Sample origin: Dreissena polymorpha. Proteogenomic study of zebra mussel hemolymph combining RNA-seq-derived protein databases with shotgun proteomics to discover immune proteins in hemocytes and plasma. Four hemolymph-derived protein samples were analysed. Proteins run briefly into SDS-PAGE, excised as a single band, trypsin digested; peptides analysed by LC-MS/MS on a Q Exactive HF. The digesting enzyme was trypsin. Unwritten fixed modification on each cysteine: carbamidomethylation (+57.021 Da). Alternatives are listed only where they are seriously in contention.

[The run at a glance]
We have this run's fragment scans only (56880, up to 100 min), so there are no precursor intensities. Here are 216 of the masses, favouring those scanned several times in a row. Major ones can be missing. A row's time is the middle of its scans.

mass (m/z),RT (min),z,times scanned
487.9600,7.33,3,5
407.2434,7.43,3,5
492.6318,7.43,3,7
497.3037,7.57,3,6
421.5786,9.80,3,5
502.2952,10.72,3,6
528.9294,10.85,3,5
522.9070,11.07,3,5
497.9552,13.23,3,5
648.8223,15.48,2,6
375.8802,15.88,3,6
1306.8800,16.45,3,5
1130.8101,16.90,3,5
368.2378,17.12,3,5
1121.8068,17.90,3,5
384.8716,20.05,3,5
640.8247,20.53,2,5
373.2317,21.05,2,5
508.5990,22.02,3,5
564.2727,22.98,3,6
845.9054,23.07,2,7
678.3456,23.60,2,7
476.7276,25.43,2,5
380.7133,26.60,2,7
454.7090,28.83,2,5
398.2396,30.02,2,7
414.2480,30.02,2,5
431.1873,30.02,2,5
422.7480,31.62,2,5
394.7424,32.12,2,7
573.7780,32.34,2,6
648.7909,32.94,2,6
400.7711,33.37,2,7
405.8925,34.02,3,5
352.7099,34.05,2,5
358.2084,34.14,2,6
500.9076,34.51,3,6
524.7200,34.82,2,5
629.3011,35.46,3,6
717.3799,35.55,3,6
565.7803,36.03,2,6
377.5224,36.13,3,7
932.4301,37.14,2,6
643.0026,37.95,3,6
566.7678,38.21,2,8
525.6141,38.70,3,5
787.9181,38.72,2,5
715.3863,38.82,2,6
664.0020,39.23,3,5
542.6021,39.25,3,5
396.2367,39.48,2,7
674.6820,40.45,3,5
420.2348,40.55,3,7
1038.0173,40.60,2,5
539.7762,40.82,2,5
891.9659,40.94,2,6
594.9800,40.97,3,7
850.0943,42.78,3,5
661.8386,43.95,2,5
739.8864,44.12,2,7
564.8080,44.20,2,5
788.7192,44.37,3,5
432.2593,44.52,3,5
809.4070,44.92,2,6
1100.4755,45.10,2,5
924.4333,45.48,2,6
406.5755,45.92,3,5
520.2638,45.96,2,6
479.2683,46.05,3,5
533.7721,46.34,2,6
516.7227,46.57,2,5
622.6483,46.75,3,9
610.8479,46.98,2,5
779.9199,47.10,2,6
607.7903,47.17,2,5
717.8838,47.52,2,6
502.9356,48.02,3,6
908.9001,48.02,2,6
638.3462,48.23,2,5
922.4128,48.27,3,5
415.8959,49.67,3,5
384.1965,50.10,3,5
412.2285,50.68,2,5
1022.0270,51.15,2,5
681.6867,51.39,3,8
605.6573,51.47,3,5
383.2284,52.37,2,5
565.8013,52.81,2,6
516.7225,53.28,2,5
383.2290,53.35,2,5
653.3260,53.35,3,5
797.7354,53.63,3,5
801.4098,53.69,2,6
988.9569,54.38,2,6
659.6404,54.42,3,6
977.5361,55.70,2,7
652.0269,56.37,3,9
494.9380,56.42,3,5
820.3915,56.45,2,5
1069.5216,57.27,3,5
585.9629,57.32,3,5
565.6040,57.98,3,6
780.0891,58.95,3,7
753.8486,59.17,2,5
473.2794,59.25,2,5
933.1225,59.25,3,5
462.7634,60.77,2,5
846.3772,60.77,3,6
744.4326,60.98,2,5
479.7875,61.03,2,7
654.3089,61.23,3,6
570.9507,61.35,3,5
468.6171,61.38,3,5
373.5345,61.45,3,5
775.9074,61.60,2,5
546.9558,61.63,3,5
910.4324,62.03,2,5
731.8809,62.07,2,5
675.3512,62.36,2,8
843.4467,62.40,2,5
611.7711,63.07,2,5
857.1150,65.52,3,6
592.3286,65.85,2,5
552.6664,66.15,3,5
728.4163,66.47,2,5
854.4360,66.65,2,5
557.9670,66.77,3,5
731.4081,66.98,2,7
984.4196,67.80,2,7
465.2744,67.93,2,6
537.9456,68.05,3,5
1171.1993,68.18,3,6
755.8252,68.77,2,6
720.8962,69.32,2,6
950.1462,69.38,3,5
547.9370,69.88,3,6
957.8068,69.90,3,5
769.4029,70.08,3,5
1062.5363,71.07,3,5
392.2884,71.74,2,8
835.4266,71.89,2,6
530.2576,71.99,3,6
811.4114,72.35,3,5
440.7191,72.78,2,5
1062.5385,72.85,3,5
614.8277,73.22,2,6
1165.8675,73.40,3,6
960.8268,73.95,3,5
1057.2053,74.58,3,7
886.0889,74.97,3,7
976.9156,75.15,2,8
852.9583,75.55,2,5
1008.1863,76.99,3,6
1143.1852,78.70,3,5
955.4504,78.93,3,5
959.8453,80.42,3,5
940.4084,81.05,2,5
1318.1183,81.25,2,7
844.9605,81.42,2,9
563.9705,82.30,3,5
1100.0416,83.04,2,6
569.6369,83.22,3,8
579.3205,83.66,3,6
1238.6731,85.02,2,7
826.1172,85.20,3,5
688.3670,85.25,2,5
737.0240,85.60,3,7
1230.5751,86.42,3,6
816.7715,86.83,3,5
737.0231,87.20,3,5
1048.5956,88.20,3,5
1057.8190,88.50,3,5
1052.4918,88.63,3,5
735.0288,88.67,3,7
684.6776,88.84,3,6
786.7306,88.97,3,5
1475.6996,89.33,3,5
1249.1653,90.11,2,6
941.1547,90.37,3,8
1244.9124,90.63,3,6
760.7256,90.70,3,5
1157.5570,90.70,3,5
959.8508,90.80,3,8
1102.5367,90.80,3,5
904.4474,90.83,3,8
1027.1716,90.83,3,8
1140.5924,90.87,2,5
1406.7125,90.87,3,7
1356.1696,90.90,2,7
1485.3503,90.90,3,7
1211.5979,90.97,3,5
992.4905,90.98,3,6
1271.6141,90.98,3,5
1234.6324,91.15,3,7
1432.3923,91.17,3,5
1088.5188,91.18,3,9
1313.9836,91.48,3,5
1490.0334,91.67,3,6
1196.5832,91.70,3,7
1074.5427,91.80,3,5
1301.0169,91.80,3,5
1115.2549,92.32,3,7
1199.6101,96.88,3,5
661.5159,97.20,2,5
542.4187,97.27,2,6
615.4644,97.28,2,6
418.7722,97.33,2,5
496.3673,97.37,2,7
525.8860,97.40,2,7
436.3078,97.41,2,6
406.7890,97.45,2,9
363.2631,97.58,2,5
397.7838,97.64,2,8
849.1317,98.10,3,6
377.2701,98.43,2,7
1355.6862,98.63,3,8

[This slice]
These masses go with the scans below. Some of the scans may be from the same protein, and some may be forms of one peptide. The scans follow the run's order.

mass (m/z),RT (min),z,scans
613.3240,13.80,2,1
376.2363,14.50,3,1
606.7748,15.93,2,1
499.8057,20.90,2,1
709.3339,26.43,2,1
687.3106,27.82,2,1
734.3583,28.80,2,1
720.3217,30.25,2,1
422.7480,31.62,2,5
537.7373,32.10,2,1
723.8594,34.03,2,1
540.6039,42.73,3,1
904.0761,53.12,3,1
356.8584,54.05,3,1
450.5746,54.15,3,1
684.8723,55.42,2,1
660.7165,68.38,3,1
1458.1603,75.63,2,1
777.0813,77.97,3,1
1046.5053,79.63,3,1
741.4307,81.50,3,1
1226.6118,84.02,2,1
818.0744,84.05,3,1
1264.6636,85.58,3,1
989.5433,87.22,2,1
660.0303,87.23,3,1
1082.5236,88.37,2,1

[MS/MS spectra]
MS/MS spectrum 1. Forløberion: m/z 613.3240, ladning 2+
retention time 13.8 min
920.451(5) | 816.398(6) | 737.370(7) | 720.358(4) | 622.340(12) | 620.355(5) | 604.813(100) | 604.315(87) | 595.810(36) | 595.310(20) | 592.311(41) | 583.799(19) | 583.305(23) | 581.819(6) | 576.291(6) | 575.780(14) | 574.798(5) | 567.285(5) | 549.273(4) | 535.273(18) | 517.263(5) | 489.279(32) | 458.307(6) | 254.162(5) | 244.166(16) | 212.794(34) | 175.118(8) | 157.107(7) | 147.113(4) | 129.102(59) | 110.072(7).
Suggested sequence: RPRPDDGLSGR (almost certain)
Annotated peaks:
157.107 → y1-H2O
175.118 → y1
254.162 → b2
489.279 → y5
517.263 → b10-H2O^2+
535.273 → y10^2+
604.315 → y6
604.813 → precursor-NH3^2+
622.340 → b5
737.370 → b6
816.398 → y8

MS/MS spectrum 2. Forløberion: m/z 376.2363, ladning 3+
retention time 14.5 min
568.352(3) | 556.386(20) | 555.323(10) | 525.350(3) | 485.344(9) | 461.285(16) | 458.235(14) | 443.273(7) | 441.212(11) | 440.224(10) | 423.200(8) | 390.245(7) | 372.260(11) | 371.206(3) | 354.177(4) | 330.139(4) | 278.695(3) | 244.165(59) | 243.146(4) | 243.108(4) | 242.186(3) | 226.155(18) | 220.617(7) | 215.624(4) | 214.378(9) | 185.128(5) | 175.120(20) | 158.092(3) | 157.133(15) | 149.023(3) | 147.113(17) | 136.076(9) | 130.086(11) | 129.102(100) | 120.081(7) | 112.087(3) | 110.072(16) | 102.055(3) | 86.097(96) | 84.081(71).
Suggested sequence: KNQSLALKPK (almost certain)
Annotated peaks:
84.081 → Imm-K-NH3
86.097 → Imm-L/I
129.102 → y1-H2O
130.086 → y1-NH3
147.113 → y1
157.133 → internal-LA-CO
185.128 → internal-LA
220.617 → b4-H2O^2+
226.155 → y2-H2O
242.186 → internal-LK
243.108 → internal-NQ
243.146 → b2
244.165 → y2
278.695 → y5^2+
330.139 → internal-NQS
354.177 → b3-NH3
371.206 → b3
372.260 → y3
440.224 → b4-H2O
441.212 → b4-NH3
458.235 → b4
485.344 → y4
556.386 → y5

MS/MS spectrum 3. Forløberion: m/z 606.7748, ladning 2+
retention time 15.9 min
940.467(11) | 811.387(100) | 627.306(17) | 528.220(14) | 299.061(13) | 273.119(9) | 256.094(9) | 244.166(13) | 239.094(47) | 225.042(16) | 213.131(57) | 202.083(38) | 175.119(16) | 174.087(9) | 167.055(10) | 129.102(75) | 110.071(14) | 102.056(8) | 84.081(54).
Suggested sequence: NSAEPSPSMHR (almost certain)
Annotated peaks:
102.056 → Imm-E
110.071 → Imm-H
174.087 → a2
175.119 → y1
202.083 → b2
256.094 → b3-NH3
273.119 → b3
627.306 → y5
811.387 → y7

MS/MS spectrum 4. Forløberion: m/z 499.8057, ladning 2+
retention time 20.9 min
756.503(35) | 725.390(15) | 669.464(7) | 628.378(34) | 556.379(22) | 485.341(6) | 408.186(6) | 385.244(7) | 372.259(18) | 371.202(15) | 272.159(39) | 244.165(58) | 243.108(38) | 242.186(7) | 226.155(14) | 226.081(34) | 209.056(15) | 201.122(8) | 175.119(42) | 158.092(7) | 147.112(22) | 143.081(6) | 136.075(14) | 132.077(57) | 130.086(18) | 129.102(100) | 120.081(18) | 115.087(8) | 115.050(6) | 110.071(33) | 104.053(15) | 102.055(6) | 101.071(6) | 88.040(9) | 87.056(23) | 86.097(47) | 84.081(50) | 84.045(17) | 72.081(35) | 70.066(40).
Compared with scan 2, the neutral mass is about 128.09 Da lighter. The peaks in common include scan 2's y1, y2, y3, y4 and y5.
Suggested sequence: NQSLALKPK (almost certain)
Annotated peaks:
70.066 → Imm-P
84.045 → Imm-Q-NH3
84.081 → Imm-K-NH3
86.097 → Imm-L/I
87.056 → a1
101.071 → Imm-Q
129.102 → y1-H2O
130.086 → y1-NH3
147.112 → y1
226.081 → b2-NH3
226.155 → y2-H2O
243.108 → b2
244.165 → y2
272.159 → internal-SLA
372.259 → y3
385.244 → internal-SLAL
485.341 → y4
556.379 → y5
669.464 → y6
756.503 → y7

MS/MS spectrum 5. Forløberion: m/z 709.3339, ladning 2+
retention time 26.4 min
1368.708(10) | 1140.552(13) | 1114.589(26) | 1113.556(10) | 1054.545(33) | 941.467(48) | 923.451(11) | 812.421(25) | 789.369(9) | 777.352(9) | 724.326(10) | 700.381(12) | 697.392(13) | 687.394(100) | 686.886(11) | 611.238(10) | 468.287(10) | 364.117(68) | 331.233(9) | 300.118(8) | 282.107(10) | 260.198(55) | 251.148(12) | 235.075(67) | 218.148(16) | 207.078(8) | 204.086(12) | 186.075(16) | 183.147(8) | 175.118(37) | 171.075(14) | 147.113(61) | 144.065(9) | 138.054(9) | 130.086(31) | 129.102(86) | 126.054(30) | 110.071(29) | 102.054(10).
Suggested sequence: M(ox)SEIEDQTHLAK (almost certain)
Annotated peaks:
102.054 → Imm-E
110.071 → Imm-H
129.102 → y1-H2O
130.086 → y1-NH3
147.113 → y1
171.075 → b2-CH4SO
207.078 → a2
218.148 → y2
235.075 → b2
251.148 → internal-HL
300.118 → b3-CH4SO
331.233 → y3
364.117 → b3
468.287 → y4
697.392 → y6
812.421 → y7
923.451 → y8-H2O
941.467 → y8
1054.545 → y9

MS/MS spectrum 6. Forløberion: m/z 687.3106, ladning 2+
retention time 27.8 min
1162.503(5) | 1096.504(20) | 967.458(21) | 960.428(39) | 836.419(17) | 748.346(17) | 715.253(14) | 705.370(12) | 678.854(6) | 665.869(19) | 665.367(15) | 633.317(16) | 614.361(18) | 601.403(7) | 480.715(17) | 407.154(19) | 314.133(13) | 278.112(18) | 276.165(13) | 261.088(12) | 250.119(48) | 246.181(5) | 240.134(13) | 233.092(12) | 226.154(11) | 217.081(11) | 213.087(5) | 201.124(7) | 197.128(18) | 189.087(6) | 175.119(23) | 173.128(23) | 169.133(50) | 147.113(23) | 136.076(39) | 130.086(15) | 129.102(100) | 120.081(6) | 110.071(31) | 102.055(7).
Suggested sequence: NYEMMEAEKTK (almost certain)
Annotated peaks:
102.055 → Imm-E
129.102 → y1-H2O
130.086 → y1-NH3
136.076 → Imm-Y
147.113 → y1
250.119 → a2
261.088 → b2-NH3
278.112 → b2
407.154 → b3
705.370 → y6
836.419 → y7
967.458 → y8
1096.504 → y9

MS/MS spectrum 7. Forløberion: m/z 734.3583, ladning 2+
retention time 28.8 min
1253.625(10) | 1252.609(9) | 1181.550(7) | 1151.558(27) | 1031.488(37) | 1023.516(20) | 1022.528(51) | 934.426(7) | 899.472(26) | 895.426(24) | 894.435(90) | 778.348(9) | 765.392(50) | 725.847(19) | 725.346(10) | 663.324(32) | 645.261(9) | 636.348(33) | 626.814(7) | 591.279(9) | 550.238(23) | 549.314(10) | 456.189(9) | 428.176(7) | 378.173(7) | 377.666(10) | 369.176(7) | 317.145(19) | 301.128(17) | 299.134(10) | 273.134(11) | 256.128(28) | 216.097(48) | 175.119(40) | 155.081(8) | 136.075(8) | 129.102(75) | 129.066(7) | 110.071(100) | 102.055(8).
Suggested sequence: TNTEKEESGGFLR (almost certain)
Annotated peaks:
102.055 → Imm-E
175.119 → y1
216.097 → b2
299.134 → b3-H2O
317.145 → b3
428.176 → b4-H2O
549.314 → y5
626.814 → y11^2+
636.348 → y6
725.346 → precursor-H2O^2+
725.847 → precursor-NH3^2+
765.392 → y7
894.435 → y8
1022.528 → y9
1151.558 → y10
1252.609 → y11

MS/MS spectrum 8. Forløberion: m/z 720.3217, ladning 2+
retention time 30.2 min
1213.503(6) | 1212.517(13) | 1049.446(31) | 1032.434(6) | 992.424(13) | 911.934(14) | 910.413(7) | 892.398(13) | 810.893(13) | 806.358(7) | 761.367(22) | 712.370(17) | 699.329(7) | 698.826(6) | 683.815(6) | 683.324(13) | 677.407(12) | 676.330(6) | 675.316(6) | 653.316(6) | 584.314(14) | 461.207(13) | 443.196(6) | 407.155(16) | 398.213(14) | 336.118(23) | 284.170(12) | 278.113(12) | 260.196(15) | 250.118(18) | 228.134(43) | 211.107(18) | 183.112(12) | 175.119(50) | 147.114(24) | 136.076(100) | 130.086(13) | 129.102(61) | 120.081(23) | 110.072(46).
Suggested sequence: INYGGEMNYNHK (almost certain)
Annotated peaks:
110.072 → Imm-H
129.102 → y1-H2O
130.086 → y1-NH3
136.076 → Imm-Y
147.114 → y1
211.107 → b2-NH3
228.134 → b2
250.118 → internal-NY-CO
278.113 → internal-NY
284.170 → y2
398.213 → y3
407.155 → internal-YGGE
675.316 → y5
806.358 → y6
992.424 → y8
1032.434 → y9-NH3
1049.446 → y9
1212.517 → y10

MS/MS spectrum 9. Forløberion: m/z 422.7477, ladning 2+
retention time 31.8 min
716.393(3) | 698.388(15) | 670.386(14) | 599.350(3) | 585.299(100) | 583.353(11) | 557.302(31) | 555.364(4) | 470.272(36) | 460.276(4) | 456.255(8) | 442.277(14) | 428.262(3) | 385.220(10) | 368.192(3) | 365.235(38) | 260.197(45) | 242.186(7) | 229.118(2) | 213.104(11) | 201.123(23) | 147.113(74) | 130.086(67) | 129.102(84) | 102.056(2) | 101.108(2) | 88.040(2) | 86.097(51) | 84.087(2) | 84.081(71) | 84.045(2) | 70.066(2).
Suggested sequence: DLRAELK (highly likely)
Annotated peaks:
84.045 → Imm-E-H2O
84.081 → Imm-K-NH3
86.097 → Imm-L/I
88.040 → a1
101.108 → Imm-K
102.056 → Imm-E
129.102 → y1-H2O
130.086 → y1-NH3
147.113 → y1
201.123 → a2
229.118 → b2
242.186 → y2-H2O
260.197 → y2
365.235 → y6^2+
368.192 → b3-NH3
385.220 → b3
428.262 → a4
456.255 → b4
460.276 → y4
470.272 → internal-LRAE
557.302 → a5
585.299 → b5
599.350 → y5-NH3
670.386 → a6
698.388 → b6

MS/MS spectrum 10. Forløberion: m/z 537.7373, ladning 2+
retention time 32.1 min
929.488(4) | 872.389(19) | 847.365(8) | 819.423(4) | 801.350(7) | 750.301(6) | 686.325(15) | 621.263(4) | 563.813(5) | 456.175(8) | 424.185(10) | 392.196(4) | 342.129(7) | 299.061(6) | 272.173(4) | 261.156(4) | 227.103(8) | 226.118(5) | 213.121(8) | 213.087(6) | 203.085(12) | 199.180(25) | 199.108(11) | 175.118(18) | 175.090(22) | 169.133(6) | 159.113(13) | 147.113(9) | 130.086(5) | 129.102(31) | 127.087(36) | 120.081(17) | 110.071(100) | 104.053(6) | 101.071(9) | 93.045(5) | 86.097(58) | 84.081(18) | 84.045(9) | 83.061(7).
Suggested sequence: AMADANYYR (almost certain)
Annotated peaks:
104.053 → Imm-M
175.090 → a2
175.118 → y1
203.085 → b2
686.325 → y5
801.350 → y6
872.389 → y7

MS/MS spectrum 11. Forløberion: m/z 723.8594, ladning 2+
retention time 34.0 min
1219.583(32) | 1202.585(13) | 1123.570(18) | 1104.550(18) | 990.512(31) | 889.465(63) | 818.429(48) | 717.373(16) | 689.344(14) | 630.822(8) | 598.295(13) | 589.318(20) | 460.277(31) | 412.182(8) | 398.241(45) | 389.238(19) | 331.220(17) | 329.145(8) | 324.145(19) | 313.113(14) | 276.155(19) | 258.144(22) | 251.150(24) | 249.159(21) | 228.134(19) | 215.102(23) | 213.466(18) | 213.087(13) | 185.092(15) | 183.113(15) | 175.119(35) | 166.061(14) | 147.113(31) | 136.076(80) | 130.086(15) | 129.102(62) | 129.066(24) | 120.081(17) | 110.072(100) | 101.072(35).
Suggested sequence: GAVDNTATQEALEK (almost certain)
Annotated peaks:
101.072 → a2
129.066 → b2
129.102 → y1-H2O
130.086 → y1-NH3
147.113 → y1
215.102 → internal-VD
228.134 → b3
258.144 → y2-H2O
276.155 → y2
329.145 → internal-VDN
389.238 → y3
460.277 → y4
589.318 → y5
717.373 → y6
818.429 → y7
889.465 → y8
990.512 → y9
1104.550 → y10
1219.583 → y11

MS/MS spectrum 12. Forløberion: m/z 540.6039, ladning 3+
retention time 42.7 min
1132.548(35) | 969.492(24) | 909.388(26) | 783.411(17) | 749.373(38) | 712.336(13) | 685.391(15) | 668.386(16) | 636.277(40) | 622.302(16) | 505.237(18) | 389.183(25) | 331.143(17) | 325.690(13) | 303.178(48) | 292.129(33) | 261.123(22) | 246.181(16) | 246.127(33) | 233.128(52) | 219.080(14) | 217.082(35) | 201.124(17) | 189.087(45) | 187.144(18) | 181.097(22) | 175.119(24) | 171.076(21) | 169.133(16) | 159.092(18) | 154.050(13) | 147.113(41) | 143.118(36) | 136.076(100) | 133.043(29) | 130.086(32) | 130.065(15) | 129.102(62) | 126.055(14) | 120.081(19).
Suggested sequence: VPYQYWDDRLHK (almost certain)
Annotated peaks:
129.102 → y1-H2O
130.086 → y1-NH3
136.076 → Imm-Y
147.113 → y1
159.092 → Imm-W
169.133 → a2
325.690 → y5-H2O^2+
389.183 → internal-PYQ
622.302 → y9-NH3^2+
668.386 → y5
712.336 → y10^2+
783.411 → y6
969.492 → y7
1132.548 → y8

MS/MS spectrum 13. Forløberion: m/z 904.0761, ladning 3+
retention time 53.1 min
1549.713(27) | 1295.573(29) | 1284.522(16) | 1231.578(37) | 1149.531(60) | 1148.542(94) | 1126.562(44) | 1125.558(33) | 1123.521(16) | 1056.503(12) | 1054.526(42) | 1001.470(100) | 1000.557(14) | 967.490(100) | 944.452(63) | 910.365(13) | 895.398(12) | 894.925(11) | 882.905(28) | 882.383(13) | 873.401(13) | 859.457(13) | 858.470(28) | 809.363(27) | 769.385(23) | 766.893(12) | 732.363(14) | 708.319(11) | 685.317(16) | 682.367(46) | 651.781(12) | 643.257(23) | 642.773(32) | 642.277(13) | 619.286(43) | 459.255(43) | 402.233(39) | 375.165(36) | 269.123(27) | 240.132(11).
Suggested sequence: no peptide assigned

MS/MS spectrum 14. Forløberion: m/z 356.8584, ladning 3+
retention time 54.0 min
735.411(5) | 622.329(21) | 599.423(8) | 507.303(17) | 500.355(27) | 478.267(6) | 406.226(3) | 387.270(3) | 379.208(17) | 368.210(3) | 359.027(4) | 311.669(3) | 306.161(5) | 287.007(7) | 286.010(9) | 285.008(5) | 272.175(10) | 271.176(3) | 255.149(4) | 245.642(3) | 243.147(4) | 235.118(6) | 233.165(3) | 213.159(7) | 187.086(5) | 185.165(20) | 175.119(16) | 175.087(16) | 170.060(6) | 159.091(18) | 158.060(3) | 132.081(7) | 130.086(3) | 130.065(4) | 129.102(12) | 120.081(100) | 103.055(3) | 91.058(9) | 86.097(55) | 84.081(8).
Suggested sequence: FWIDKGFR (almost certain)
Annotated peaks:
84.081 → Imm-K-NH3
86.097 → Imm-L/I
120.081 → Imm-F
159.091 → Imm-W
175.119 → y1
245.642 → y4-NH3^2+
306.161 → a2
311.669 → y5^2+
368.210 → y6^2+
379.208 → y3
507.303 → y4
622.329 → y5
735.411 → y6

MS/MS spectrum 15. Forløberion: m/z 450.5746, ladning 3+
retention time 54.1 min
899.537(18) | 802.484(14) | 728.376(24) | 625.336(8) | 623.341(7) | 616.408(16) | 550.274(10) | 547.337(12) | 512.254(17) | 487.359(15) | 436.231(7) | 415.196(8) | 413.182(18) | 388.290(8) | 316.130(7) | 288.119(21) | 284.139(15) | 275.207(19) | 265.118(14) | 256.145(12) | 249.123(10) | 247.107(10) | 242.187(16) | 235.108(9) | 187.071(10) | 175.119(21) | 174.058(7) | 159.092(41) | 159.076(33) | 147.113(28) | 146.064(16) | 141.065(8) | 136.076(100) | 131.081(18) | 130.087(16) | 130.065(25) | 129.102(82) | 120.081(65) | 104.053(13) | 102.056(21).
Suggested sequence: TGEYPWEVIKK (almost certain)
Annotated peaks:
102.056 → Imm-E
129.102 → y1-H2O
130.087 → y1-NH3
131.081 → a2
136.076 → Imm-Y
141.065 → b2-H2O
147.113 → y1
159.076 → b2
159.092 → Imm-W
187.071 → internal-GE
242.187 → internal-IK
256.145 → internal-PW-CO
275.207 → y2
284.139 → internal-PW
288.119 → b3
316.130 → internal-WE
388.290 → y3
413.182 → internal-PWE
415.196 → internal-WEV
487.359 → y4
512.254 → internal-PWEV
616.408 → y5
625.336 → internal-PWEVI
802.484 → y6
899.537 → y7

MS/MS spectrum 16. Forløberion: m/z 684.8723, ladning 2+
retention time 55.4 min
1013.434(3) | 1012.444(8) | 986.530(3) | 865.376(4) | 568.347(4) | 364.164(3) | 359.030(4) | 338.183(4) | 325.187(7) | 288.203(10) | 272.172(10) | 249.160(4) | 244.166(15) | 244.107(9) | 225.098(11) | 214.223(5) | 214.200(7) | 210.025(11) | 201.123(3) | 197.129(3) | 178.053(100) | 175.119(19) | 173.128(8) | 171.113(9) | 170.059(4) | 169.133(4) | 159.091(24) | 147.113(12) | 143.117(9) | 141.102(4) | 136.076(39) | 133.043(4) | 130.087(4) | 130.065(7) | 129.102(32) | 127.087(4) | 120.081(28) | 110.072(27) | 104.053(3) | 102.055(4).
Suggested sequence: none found

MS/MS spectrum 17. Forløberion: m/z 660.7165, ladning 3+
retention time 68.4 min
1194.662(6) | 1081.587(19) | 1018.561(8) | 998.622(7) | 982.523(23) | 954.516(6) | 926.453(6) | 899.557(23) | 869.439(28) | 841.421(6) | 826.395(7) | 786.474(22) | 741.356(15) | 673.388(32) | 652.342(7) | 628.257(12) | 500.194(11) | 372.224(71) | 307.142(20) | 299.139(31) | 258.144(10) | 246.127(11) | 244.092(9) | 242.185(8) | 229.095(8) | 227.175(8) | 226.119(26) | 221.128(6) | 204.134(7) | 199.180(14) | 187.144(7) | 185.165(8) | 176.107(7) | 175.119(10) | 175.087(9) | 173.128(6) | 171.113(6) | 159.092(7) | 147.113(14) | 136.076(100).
Suggested sequence: KIPTDADQLVIISTLPQK (highly likely)
Annotated peaks:
147.113 → y1
199.180 → internal-II-CO
226.119 → internal-PQ
227.175 → internal-II
242.185 → b2
244.092 → internal-DQ
258.144 → y2-NH3
372.224 → y3
628.257 → internal-PTDADQ
673.388 → y6
786.474 → y7
869.439 → b8
899.557 → y8
982.523 → b9
998.622 → y9
1081.587 → b10
1194.662 → b11

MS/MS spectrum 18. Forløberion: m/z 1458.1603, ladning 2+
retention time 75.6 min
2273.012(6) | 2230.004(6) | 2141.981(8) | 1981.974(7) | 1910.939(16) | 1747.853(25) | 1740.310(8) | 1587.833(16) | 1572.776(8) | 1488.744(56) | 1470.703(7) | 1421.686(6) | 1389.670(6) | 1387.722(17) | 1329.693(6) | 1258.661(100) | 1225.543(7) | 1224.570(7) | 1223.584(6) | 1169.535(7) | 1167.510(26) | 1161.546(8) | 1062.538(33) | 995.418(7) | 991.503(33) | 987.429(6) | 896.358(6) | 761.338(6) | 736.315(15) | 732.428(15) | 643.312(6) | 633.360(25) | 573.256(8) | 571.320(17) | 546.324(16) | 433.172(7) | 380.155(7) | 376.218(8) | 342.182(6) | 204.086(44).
Suggested sequence: MTEAPLMCAYCVTEPVAGSDVSGIQTK (highly likely)
Annotated peaks:
342.182 → internal-PLM
376.218 → y3
433.172 → b4
546.324 → y5
633.360 → y6
643.312 → b6
732.428 → y7
736.315 → internal-PLMCAY
987.429 → b9-H2O
991.503 → y10
1062.538 → y11
1258.661 → y13
1387.722 → y14
1488.744 → y15
1587.833 → y16
1747.853 → y17
1910.939 → y18
1981.974 → y19
2141.981 → y20
2273.012 → y21

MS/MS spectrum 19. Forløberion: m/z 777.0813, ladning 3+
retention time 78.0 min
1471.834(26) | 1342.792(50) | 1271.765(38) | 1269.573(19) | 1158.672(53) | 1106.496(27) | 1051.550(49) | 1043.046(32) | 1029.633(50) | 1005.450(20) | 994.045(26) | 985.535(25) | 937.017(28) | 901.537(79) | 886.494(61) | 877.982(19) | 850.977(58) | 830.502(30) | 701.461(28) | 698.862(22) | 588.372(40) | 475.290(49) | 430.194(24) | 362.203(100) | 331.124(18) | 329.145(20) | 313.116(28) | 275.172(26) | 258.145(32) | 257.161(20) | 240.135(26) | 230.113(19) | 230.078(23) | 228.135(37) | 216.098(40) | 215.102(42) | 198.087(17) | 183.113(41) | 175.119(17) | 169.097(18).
Compared with scan 11, this peptide measures about 882.52 Da heavier. Recurring here: that scan's b3. Shifted by that mass: that scan's y1 to 1029.633 (y9 here), y2 to 1158.672 (y10 here), y3 to 1271.765 (y11 here), y4 to 1342.792 (y12 here), y5 to 1471.834 (y13 here).
Suggested sequence: GAVDNTATQEALEKAELLLSQK (almost certain)
Annotated peaks:
198.087 → internal-NT-H2O
215.102 → internal-VD
216.098 → internal-NT
228.135 → b3
230.078 → internal-DN
230.113 → internal-TQ
257.161 → y2-H2O
258.145 → y2-NH3
275.172 → y2
313.116 → internal-DNT-H2O
329.145 → internal-VDN
331.124 → internal-DNT
362.203 → y3
430.194 → internal-VDNT
475.290 → y4
588.372 → y5
701.461 → y6
830.502 → y7
850.977 → y15^2+
877.982 → y16-NH3^2+
886.494 → y16^2+
901.537 → y8
937.017 → y17^2+
985.535 → y18-NH3^2+
994.045 → y18^2+
1029.633 → y9
1043.046 → y19-NH3^2+
1051.550 → y19^2+
1158.672 → y10
1271.765 → y11
1342.792 → y12
1471.834 → y13

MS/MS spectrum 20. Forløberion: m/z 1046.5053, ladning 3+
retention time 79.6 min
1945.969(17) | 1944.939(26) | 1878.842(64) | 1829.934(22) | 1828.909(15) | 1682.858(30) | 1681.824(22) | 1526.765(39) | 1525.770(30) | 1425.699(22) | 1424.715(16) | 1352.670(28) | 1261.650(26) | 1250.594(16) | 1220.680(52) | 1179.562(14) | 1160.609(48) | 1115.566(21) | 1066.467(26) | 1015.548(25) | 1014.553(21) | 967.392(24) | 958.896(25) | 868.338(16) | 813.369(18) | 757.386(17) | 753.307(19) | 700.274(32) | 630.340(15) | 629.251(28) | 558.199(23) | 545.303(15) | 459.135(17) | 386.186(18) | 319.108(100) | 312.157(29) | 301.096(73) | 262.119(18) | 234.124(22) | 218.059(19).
Suggested sequence: CGTLPDVYATIDFGVTYTPEKNFEIQR via the M+3 peak (highly likely)
Annotated peaks:
218.059 → b2
301.096 → b3-H2O
312.157 → internal-PDV
319.108 → b3
545.303 → y4
1160.609 → y9
1261.650 → y10
1424.715 → y11
1525.770 → y12
1526.765 → y12 isotope
1828.909 → y15

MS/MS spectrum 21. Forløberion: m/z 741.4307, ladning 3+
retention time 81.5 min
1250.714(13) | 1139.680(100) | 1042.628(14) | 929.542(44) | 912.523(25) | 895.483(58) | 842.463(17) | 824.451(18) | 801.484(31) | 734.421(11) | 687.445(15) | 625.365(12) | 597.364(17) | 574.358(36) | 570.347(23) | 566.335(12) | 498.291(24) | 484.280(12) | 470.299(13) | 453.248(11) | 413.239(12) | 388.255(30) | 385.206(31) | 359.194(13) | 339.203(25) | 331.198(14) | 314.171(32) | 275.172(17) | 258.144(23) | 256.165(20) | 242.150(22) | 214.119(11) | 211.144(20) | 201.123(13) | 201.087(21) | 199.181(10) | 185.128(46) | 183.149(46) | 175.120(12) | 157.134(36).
Suggested sequence: ALAELVTSGIQPIQNLSVLQK (almost certain)
Annotated peaks:
157.134 → a2
183.149 → internal-PI-CO
185.128 → b2
201.087 → internal-AE
201.123 → internal-VT
211.144 → internal-PI
242.150 → internal-IQ
256.165 → b3
258.144 → y2-NH3
275.172 → y2
314.171 → internal-LAE
339.203 → internal-IQP
359.194 → internal-TSGI
385.206 → b4
388.255 → y3
413.239 → internal-AELV
453.248 → internal-PIQN
470.299 → y4-NH3
498.291 → b5
570.347 → y10^2+
574.358 → y5
597.364 → b6
625.365 → y11-H2O^2+
687.445 → y6
801.484 → y7
824.451 → b9-H2O
842.463 → b9
912.523 → y8-NH3
929.542 → y8
1042.628 → y9
1139.680 → y10
1250.714 → y11-NH3

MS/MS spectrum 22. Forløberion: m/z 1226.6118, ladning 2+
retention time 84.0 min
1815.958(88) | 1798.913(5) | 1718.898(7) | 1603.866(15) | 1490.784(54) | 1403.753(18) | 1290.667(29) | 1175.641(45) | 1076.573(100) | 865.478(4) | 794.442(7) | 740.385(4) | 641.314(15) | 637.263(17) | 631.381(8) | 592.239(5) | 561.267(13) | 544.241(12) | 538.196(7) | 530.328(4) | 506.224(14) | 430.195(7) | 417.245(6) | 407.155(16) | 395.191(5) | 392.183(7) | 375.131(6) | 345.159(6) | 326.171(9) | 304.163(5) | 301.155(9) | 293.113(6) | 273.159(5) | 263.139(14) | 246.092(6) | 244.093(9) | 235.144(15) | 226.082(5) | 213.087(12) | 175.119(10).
Suggested sequence: VYENMPDISLDVPNAYTLLER (almost certain)
Annotated peaks:
175.119 → y1
213.087 → internal-PD
226.082 → internal-EN-H2O
235.144 → a2
244.093 → internal-EN
246.092 → internal-NM
263.139 → b2
293.113 → internal-YE
304.163 → y2
326.171 → internal-PDI
375.131 → internal-ENM
392.183 → b3
407.155 → internal-YEN
417.245 → y3
506.224 → b4
530.328 → y4
538.196 → internal-YENM
631.381 → y5
637.263 → b5
641.314 → internal-PDISLD
794.442 → y6
865.478 → y7
1076.573 → y9
1175.641 → y10
1290.667 → y11
1403.753 → y12
1490.784 → y13
1603.866 → y14
1718.898 → y15
1798.913 → y16-NH3
1815.958 → y16

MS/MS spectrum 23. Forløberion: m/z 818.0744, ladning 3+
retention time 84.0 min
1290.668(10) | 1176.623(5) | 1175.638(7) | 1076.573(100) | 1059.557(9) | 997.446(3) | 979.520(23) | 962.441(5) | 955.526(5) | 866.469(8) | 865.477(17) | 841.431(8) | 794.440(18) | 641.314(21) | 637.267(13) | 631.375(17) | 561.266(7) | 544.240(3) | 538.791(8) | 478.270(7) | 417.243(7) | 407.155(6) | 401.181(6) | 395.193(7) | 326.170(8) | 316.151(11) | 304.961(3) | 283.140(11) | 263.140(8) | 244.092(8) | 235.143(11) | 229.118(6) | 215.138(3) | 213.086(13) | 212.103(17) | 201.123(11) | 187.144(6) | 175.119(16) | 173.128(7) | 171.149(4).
The same neutral mass as scan 22, at another charge and at about the same time. The peaks in common include scan 22's y1, y3, y5, y6, y7, y9, y10 and y11.
Suggested sequence: VYENMPDISLDVPNAYTLLER (almost certain)
Annotated peaks:
173.128 → internal-IS-CO
175.119 → y1
187.144 → internal-TL-CO
201.123 → internal-IS
212.103 → internal-PN
213.086 → internal-PD
215.138 → internal-TL
229.118 → internal-DI
235.143 → a2
244.092 → internal-EN
263.140 → b2
283.140 → internal-PNA
316.151 → internal-DIS
326.170 → internal-PDI
407.155 → internal-YEN
417.243 → y3
538.791 → y9^2+
631.375 → y5
637.267 → b5
641.314 → internal-PDISLD
794.440 → y6
865.477 → y7
979.520 → y8
1076.573 → y9
1175.638 → y10
1290.668 → y11

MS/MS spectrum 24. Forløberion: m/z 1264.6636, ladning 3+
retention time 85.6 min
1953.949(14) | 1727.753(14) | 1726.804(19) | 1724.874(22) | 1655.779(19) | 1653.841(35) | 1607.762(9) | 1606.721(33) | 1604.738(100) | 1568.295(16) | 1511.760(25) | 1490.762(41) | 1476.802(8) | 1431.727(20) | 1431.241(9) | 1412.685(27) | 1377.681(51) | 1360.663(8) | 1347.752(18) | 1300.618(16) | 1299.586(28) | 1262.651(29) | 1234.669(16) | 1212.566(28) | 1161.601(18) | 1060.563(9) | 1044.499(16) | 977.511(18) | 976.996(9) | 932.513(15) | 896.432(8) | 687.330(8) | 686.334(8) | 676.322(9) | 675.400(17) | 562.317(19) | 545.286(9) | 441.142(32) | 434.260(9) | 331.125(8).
Suggested sequence: LSALKDLHEQVLQFSQDLAYLDTTQQEIQSSLK via the M+2 peak (about even); LSALKDLHEQVLQ(deam)FSQDLAYLDTTQQEIQSSLK via the M+1 peak (less likely)
Deamidation and a 13C precursor both add about 1 Da.
Annotated peaks, taking the likeliest candidate:
331.125 → internal-SQD
434.260 → y4
545.286 → y5-NH3
562.317 → y5
675.400 → y6
932.513 → y8
976.996 → b17^2+
1060.563 → y9
1161.601 → y10
1234.669 → b11
1262.651 → y11
1347.752 → b12
1360.663 → y12-NH3
1377.681 → y12
1490.762 → y13
1653.841 → y14
1724.874 → y15

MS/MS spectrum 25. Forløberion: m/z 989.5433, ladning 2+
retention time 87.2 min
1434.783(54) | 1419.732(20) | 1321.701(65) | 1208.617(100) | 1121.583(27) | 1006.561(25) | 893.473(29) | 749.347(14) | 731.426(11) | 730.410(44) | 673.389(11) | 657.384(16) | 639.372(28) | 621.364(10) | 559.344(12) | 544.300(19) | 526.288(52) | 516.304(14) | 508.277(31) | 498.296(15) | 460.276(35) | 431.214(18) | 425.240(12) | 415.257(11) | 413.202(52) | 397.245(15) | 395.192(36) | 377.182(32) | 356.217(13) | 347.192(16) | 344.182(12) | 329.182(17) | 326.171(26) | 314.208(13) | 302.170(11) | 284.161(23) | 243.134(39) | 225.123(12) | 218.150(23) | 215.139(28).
Suggested sequence: ELTSILISDLYGNVLEAK (almost certain)
Annotated peaks:
215.139 → a2
218.150 → y2
225.123 → b2-H2O
243.134 → b2
284.161 → internal-LTS-H2O
302.170 → internal-LTS
314.208 → internal-SIL
326.171 → b3-H2O
329.182 → y3-H2O
344.182 → b3
347.192 → y3
413.202 → b4-H2O
415.257 → internal-LTSI
431.214 → b4
460.276 → y4
516.304 → a5
526.288 → b5-H2O
544.300 → b5
559.344 → y5
639.372 → b6-H2O
657.384 → b6
673.389 → y6
730.410 → y7
893.473 → y8
1006.561 → y9
1121.583 → y10
1208.617 → y11
1321.701 → y12
1419.732 → b13
1434.783 → y13

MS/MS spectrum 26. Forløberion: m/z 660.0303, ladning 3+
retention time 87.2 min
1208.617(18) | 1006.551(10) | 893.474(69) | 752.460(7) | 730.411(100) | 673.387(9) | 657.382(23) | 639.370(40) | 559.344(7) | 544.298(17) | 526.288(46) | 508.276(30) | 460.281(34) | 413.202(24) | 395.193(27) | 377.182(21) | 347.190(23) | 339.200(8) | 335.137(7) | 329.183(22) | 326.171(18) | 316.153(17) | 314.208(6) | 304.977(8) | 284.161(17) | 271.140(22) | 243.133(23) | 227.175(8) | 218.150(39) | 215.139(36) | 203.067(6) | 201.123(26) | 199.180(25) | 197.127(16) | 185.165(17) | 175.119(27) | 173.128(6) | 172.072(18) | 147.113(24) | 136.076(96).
The same neutral mass as scan 25, in a different charge state and at about the same time. Recurring here: that scan's y3, y4, y5, y6, y7, y8, y9 and y11.
Suggested sequence: ELTSILISDLYGNVLEAK (almost certain)
Annotated peaks:
136.076 → Imm-Y
147.113 → y1
172.072 → internal-GN
199.180 → internal-IL-CO
201.123 → y2-NH3
203.067 → internal-SD
215.139 → a2
218.150 → y2
227.175 → internal-IL
243.133 → b2
271.140 → internal-GNV
314.208 → internal-SIL
316.153 → internal-ISD
326.171 → b3-H2O
329.183 → y3-H2O
335.137 → internal-YGN
347.190 → y3
413.202 → b4-H2O
460.281 → y4
526.288 → b5-H2O
544.298 → b5
559.344 → y5
639.370 → b6-H2O
657.382 → b6
673.387 → y6
730.411 → y7
752.460 → b7-H2O
893.474 → y8
1006.551 → y9
1208.617 → y11

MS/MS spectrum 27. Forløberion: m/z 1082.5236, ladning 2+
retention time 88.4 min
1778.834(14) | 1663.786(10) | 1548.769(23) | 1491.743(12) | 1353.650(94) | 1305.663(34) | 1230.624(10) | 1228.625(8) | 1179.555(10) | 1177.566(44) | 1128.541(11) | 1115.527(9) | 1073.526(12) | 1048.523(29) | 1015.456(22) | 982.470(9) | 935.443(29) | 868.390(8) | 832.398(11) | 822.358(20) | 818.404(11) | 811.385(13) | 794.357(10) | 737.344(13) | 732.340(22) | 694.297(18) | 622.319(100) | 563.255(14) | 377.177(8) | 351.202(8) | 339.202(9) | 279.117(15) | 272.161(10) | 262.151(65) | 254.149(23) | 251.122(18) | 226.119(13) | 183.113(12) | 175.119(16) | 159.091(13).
Suggested sequence: MFFGTNIPQIFMDPSSFGK (highly likely)
Annotated peaks:
226.119 → internal-PQ
251.122 → a2
279.117 → b2
339.202 → internal-IPQ
351.202 → y3
622.319 → y6
732.340 → internal-PQIFMD
737.344 → y7
794.357 → b7-NH3
811.385 → b7
868.390 → y8
1015.456 → y9
1128.541 → y10
1353.650 → y12
Likely also present: LSALDDGWKELLQMWDSR [z=2] - y1 175.119, y2 262.151, b3 272.161, y3 377.177, y4 563.255, y5 694.297, y6 822.358, y7 935.443, y8 1048.523, y9 1177.566, b11 1228.625, y10 1305.663, y11 1491.743, y12 1548.769, y13 1663.786

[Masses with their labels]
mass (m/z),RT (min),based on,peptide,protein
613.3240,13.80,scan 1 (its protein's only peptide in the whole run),RPRPDDGLSGR,Uncharacterized protein (A0A9D4FWC0) (rests on one peptide)
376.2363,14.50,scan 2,KNQSLALKPK,ADP-ribosylhydrolase ARH1 (A0A9D4LF00)
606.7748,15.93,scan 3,NSAEPSPSMHR,Uncharacterized protein (A0A9D4IBR5)
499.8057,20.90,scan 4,NQSLALKPK,ADP-ribosylhydrolase ARH1 (A0A9D4LF00)
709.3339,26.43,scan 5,M(ox)SEIEDQTHLAK,Band 7 domain-containing protein (A0A9D4M980)
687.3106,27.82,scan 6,NYEMMEAEKTK,Band 7 domain-containing protein (A0A9D4M980)
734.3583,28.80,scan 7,TNTEKEESGGFLR,Uncharacterized protein (A0A9D4IBR5)
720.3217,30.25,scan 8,INYGGEMNYNHK,Beta-galactosidase (A0A9D4KPL6)
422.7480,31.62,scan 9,DLRAELK,-
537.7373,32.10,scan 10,AMADANYYR,Band 7 domain-containing protein (A0A9D4M980)
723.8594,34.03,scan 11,GAVDNTATQEALEK,Programmed cell death protein 4 (A0A9D4LV15)
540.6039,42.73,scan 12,VPYQYWDDRLHK,Beta-galactosidase (A0A9D4KPL6)
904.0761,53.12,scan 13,no label,-
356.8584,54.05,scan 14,FWIDKGFR,maleylacetoacetate isomerase (A0A9D4L8X0)
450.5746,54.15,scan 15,TGEYPWEVIKK,"Medium-chain specific acyl-CoA dehydrogenase, mitochondrial (A0A9D4IKW3)"
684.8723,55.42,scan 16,no label,-
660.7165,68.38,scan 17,KIPTDADQLVIISTLPQK,ADP-ribosylhydrolase ARH1 (A0A9D4LF00)
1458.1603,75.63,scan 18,MTEAPLMCAYCVTEPVAGSDVSGIQTK,"Medium-chain specific acyl-CoA dehydrogenase, mitochondrial (A0A9D4IKW3)"
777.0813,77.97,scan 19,GAVDNTATQEALEKAELLLSQK,Programmed cell death protein 4 (A0A9D4LV15)
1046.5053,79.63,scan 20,CGTLPDVYATIDFGVTYTPEKNFEIQR via the M+3 peak,Beta-galactosidase (A0A9D4KPL6)
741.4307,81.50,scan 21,ALAELVTSGIQPIQNLSVLQK,maleylacetoacetate isomerase (A0A9D4L8X0)
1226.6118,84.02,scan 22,VYENMPDISLDVPNAYTLLER,Programmed cell death protein 4 (A0A9D4LV15)
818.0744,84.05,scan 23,VYENMPDISLDVPNAYTLLER,Programmed cell death protein 4 (A0A9D4LV15)
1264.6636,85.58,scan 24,LSALKDLHEQVLQFSQDLAYLDTTQQEIQSSLK via the M+2 peak (uncertain),B box-type domain-containing protein (A0A9D4CA30)
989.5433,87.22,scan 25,ELTSILISDLYGNVLEAK,Programmed cell death protein 4 (A0A9D4LV15)
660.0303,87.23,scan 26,ELTSILISDLYGNVLEAK,Programmed cell death protein 4 (A0A9D4LV15)
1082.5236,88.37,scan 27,MFFGTNIPQIFMDPSSFGK,Band 7 domain-containing protein (A0A9D4M980)

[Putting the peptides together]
- Scans 2, 4 and 17: 3 peptides of ADP-ribosylhydrolase ARH1 (DPMN_099108, A0A9D4LF00). These scans cover residues 363-372 and 404-421 of its 538 residues.
- Scans 3 and 7: 2 peptides of Uncharacterized protein (DPMN_170684, A0A9D4IBR5). These scans cover residues 36-48 and 104-114 of its 183 residues.
- Scans 5, 6, 10 and 27: 4 peptides of Band 7 domain-containing protein (DPMN_035263, A0A9D4M980). These scans cover residues 199-209, 259-270, 273-281 and 312-330 of its 342 residues.
- Scans 8, 12 and 20: 3 peptides of Beta-galactosidase (DPMN_117301, A0A9D4KPL6). These scans cover residues 59-70, 229-255 and 479-490 of its 665 residues.
- Scans 11, 19, 22, 23, 25 and 26: 4 peptides of Programmed cell death protein 4 (DPMN_027313, A0A9D4LV15). These scans cover residues 104-121, 171-192 and 295-315 of its 356 residues.
- Scans 14 and 21: 2 peptides of maleylacetoacetate isomerase (DPMN_095973, A0A9D4L8X0). These scans cover residues 100-120 and 134-141 of its 218 residues.
- Scans 15 and 18: 2 peptides of Medium-chain specific acyl-CoA dehydrogenase, mitochondrial (DPMN_179568, A0A9D4IKW3). These scans cover residues 72-82 and 151-177 of its 423 residues.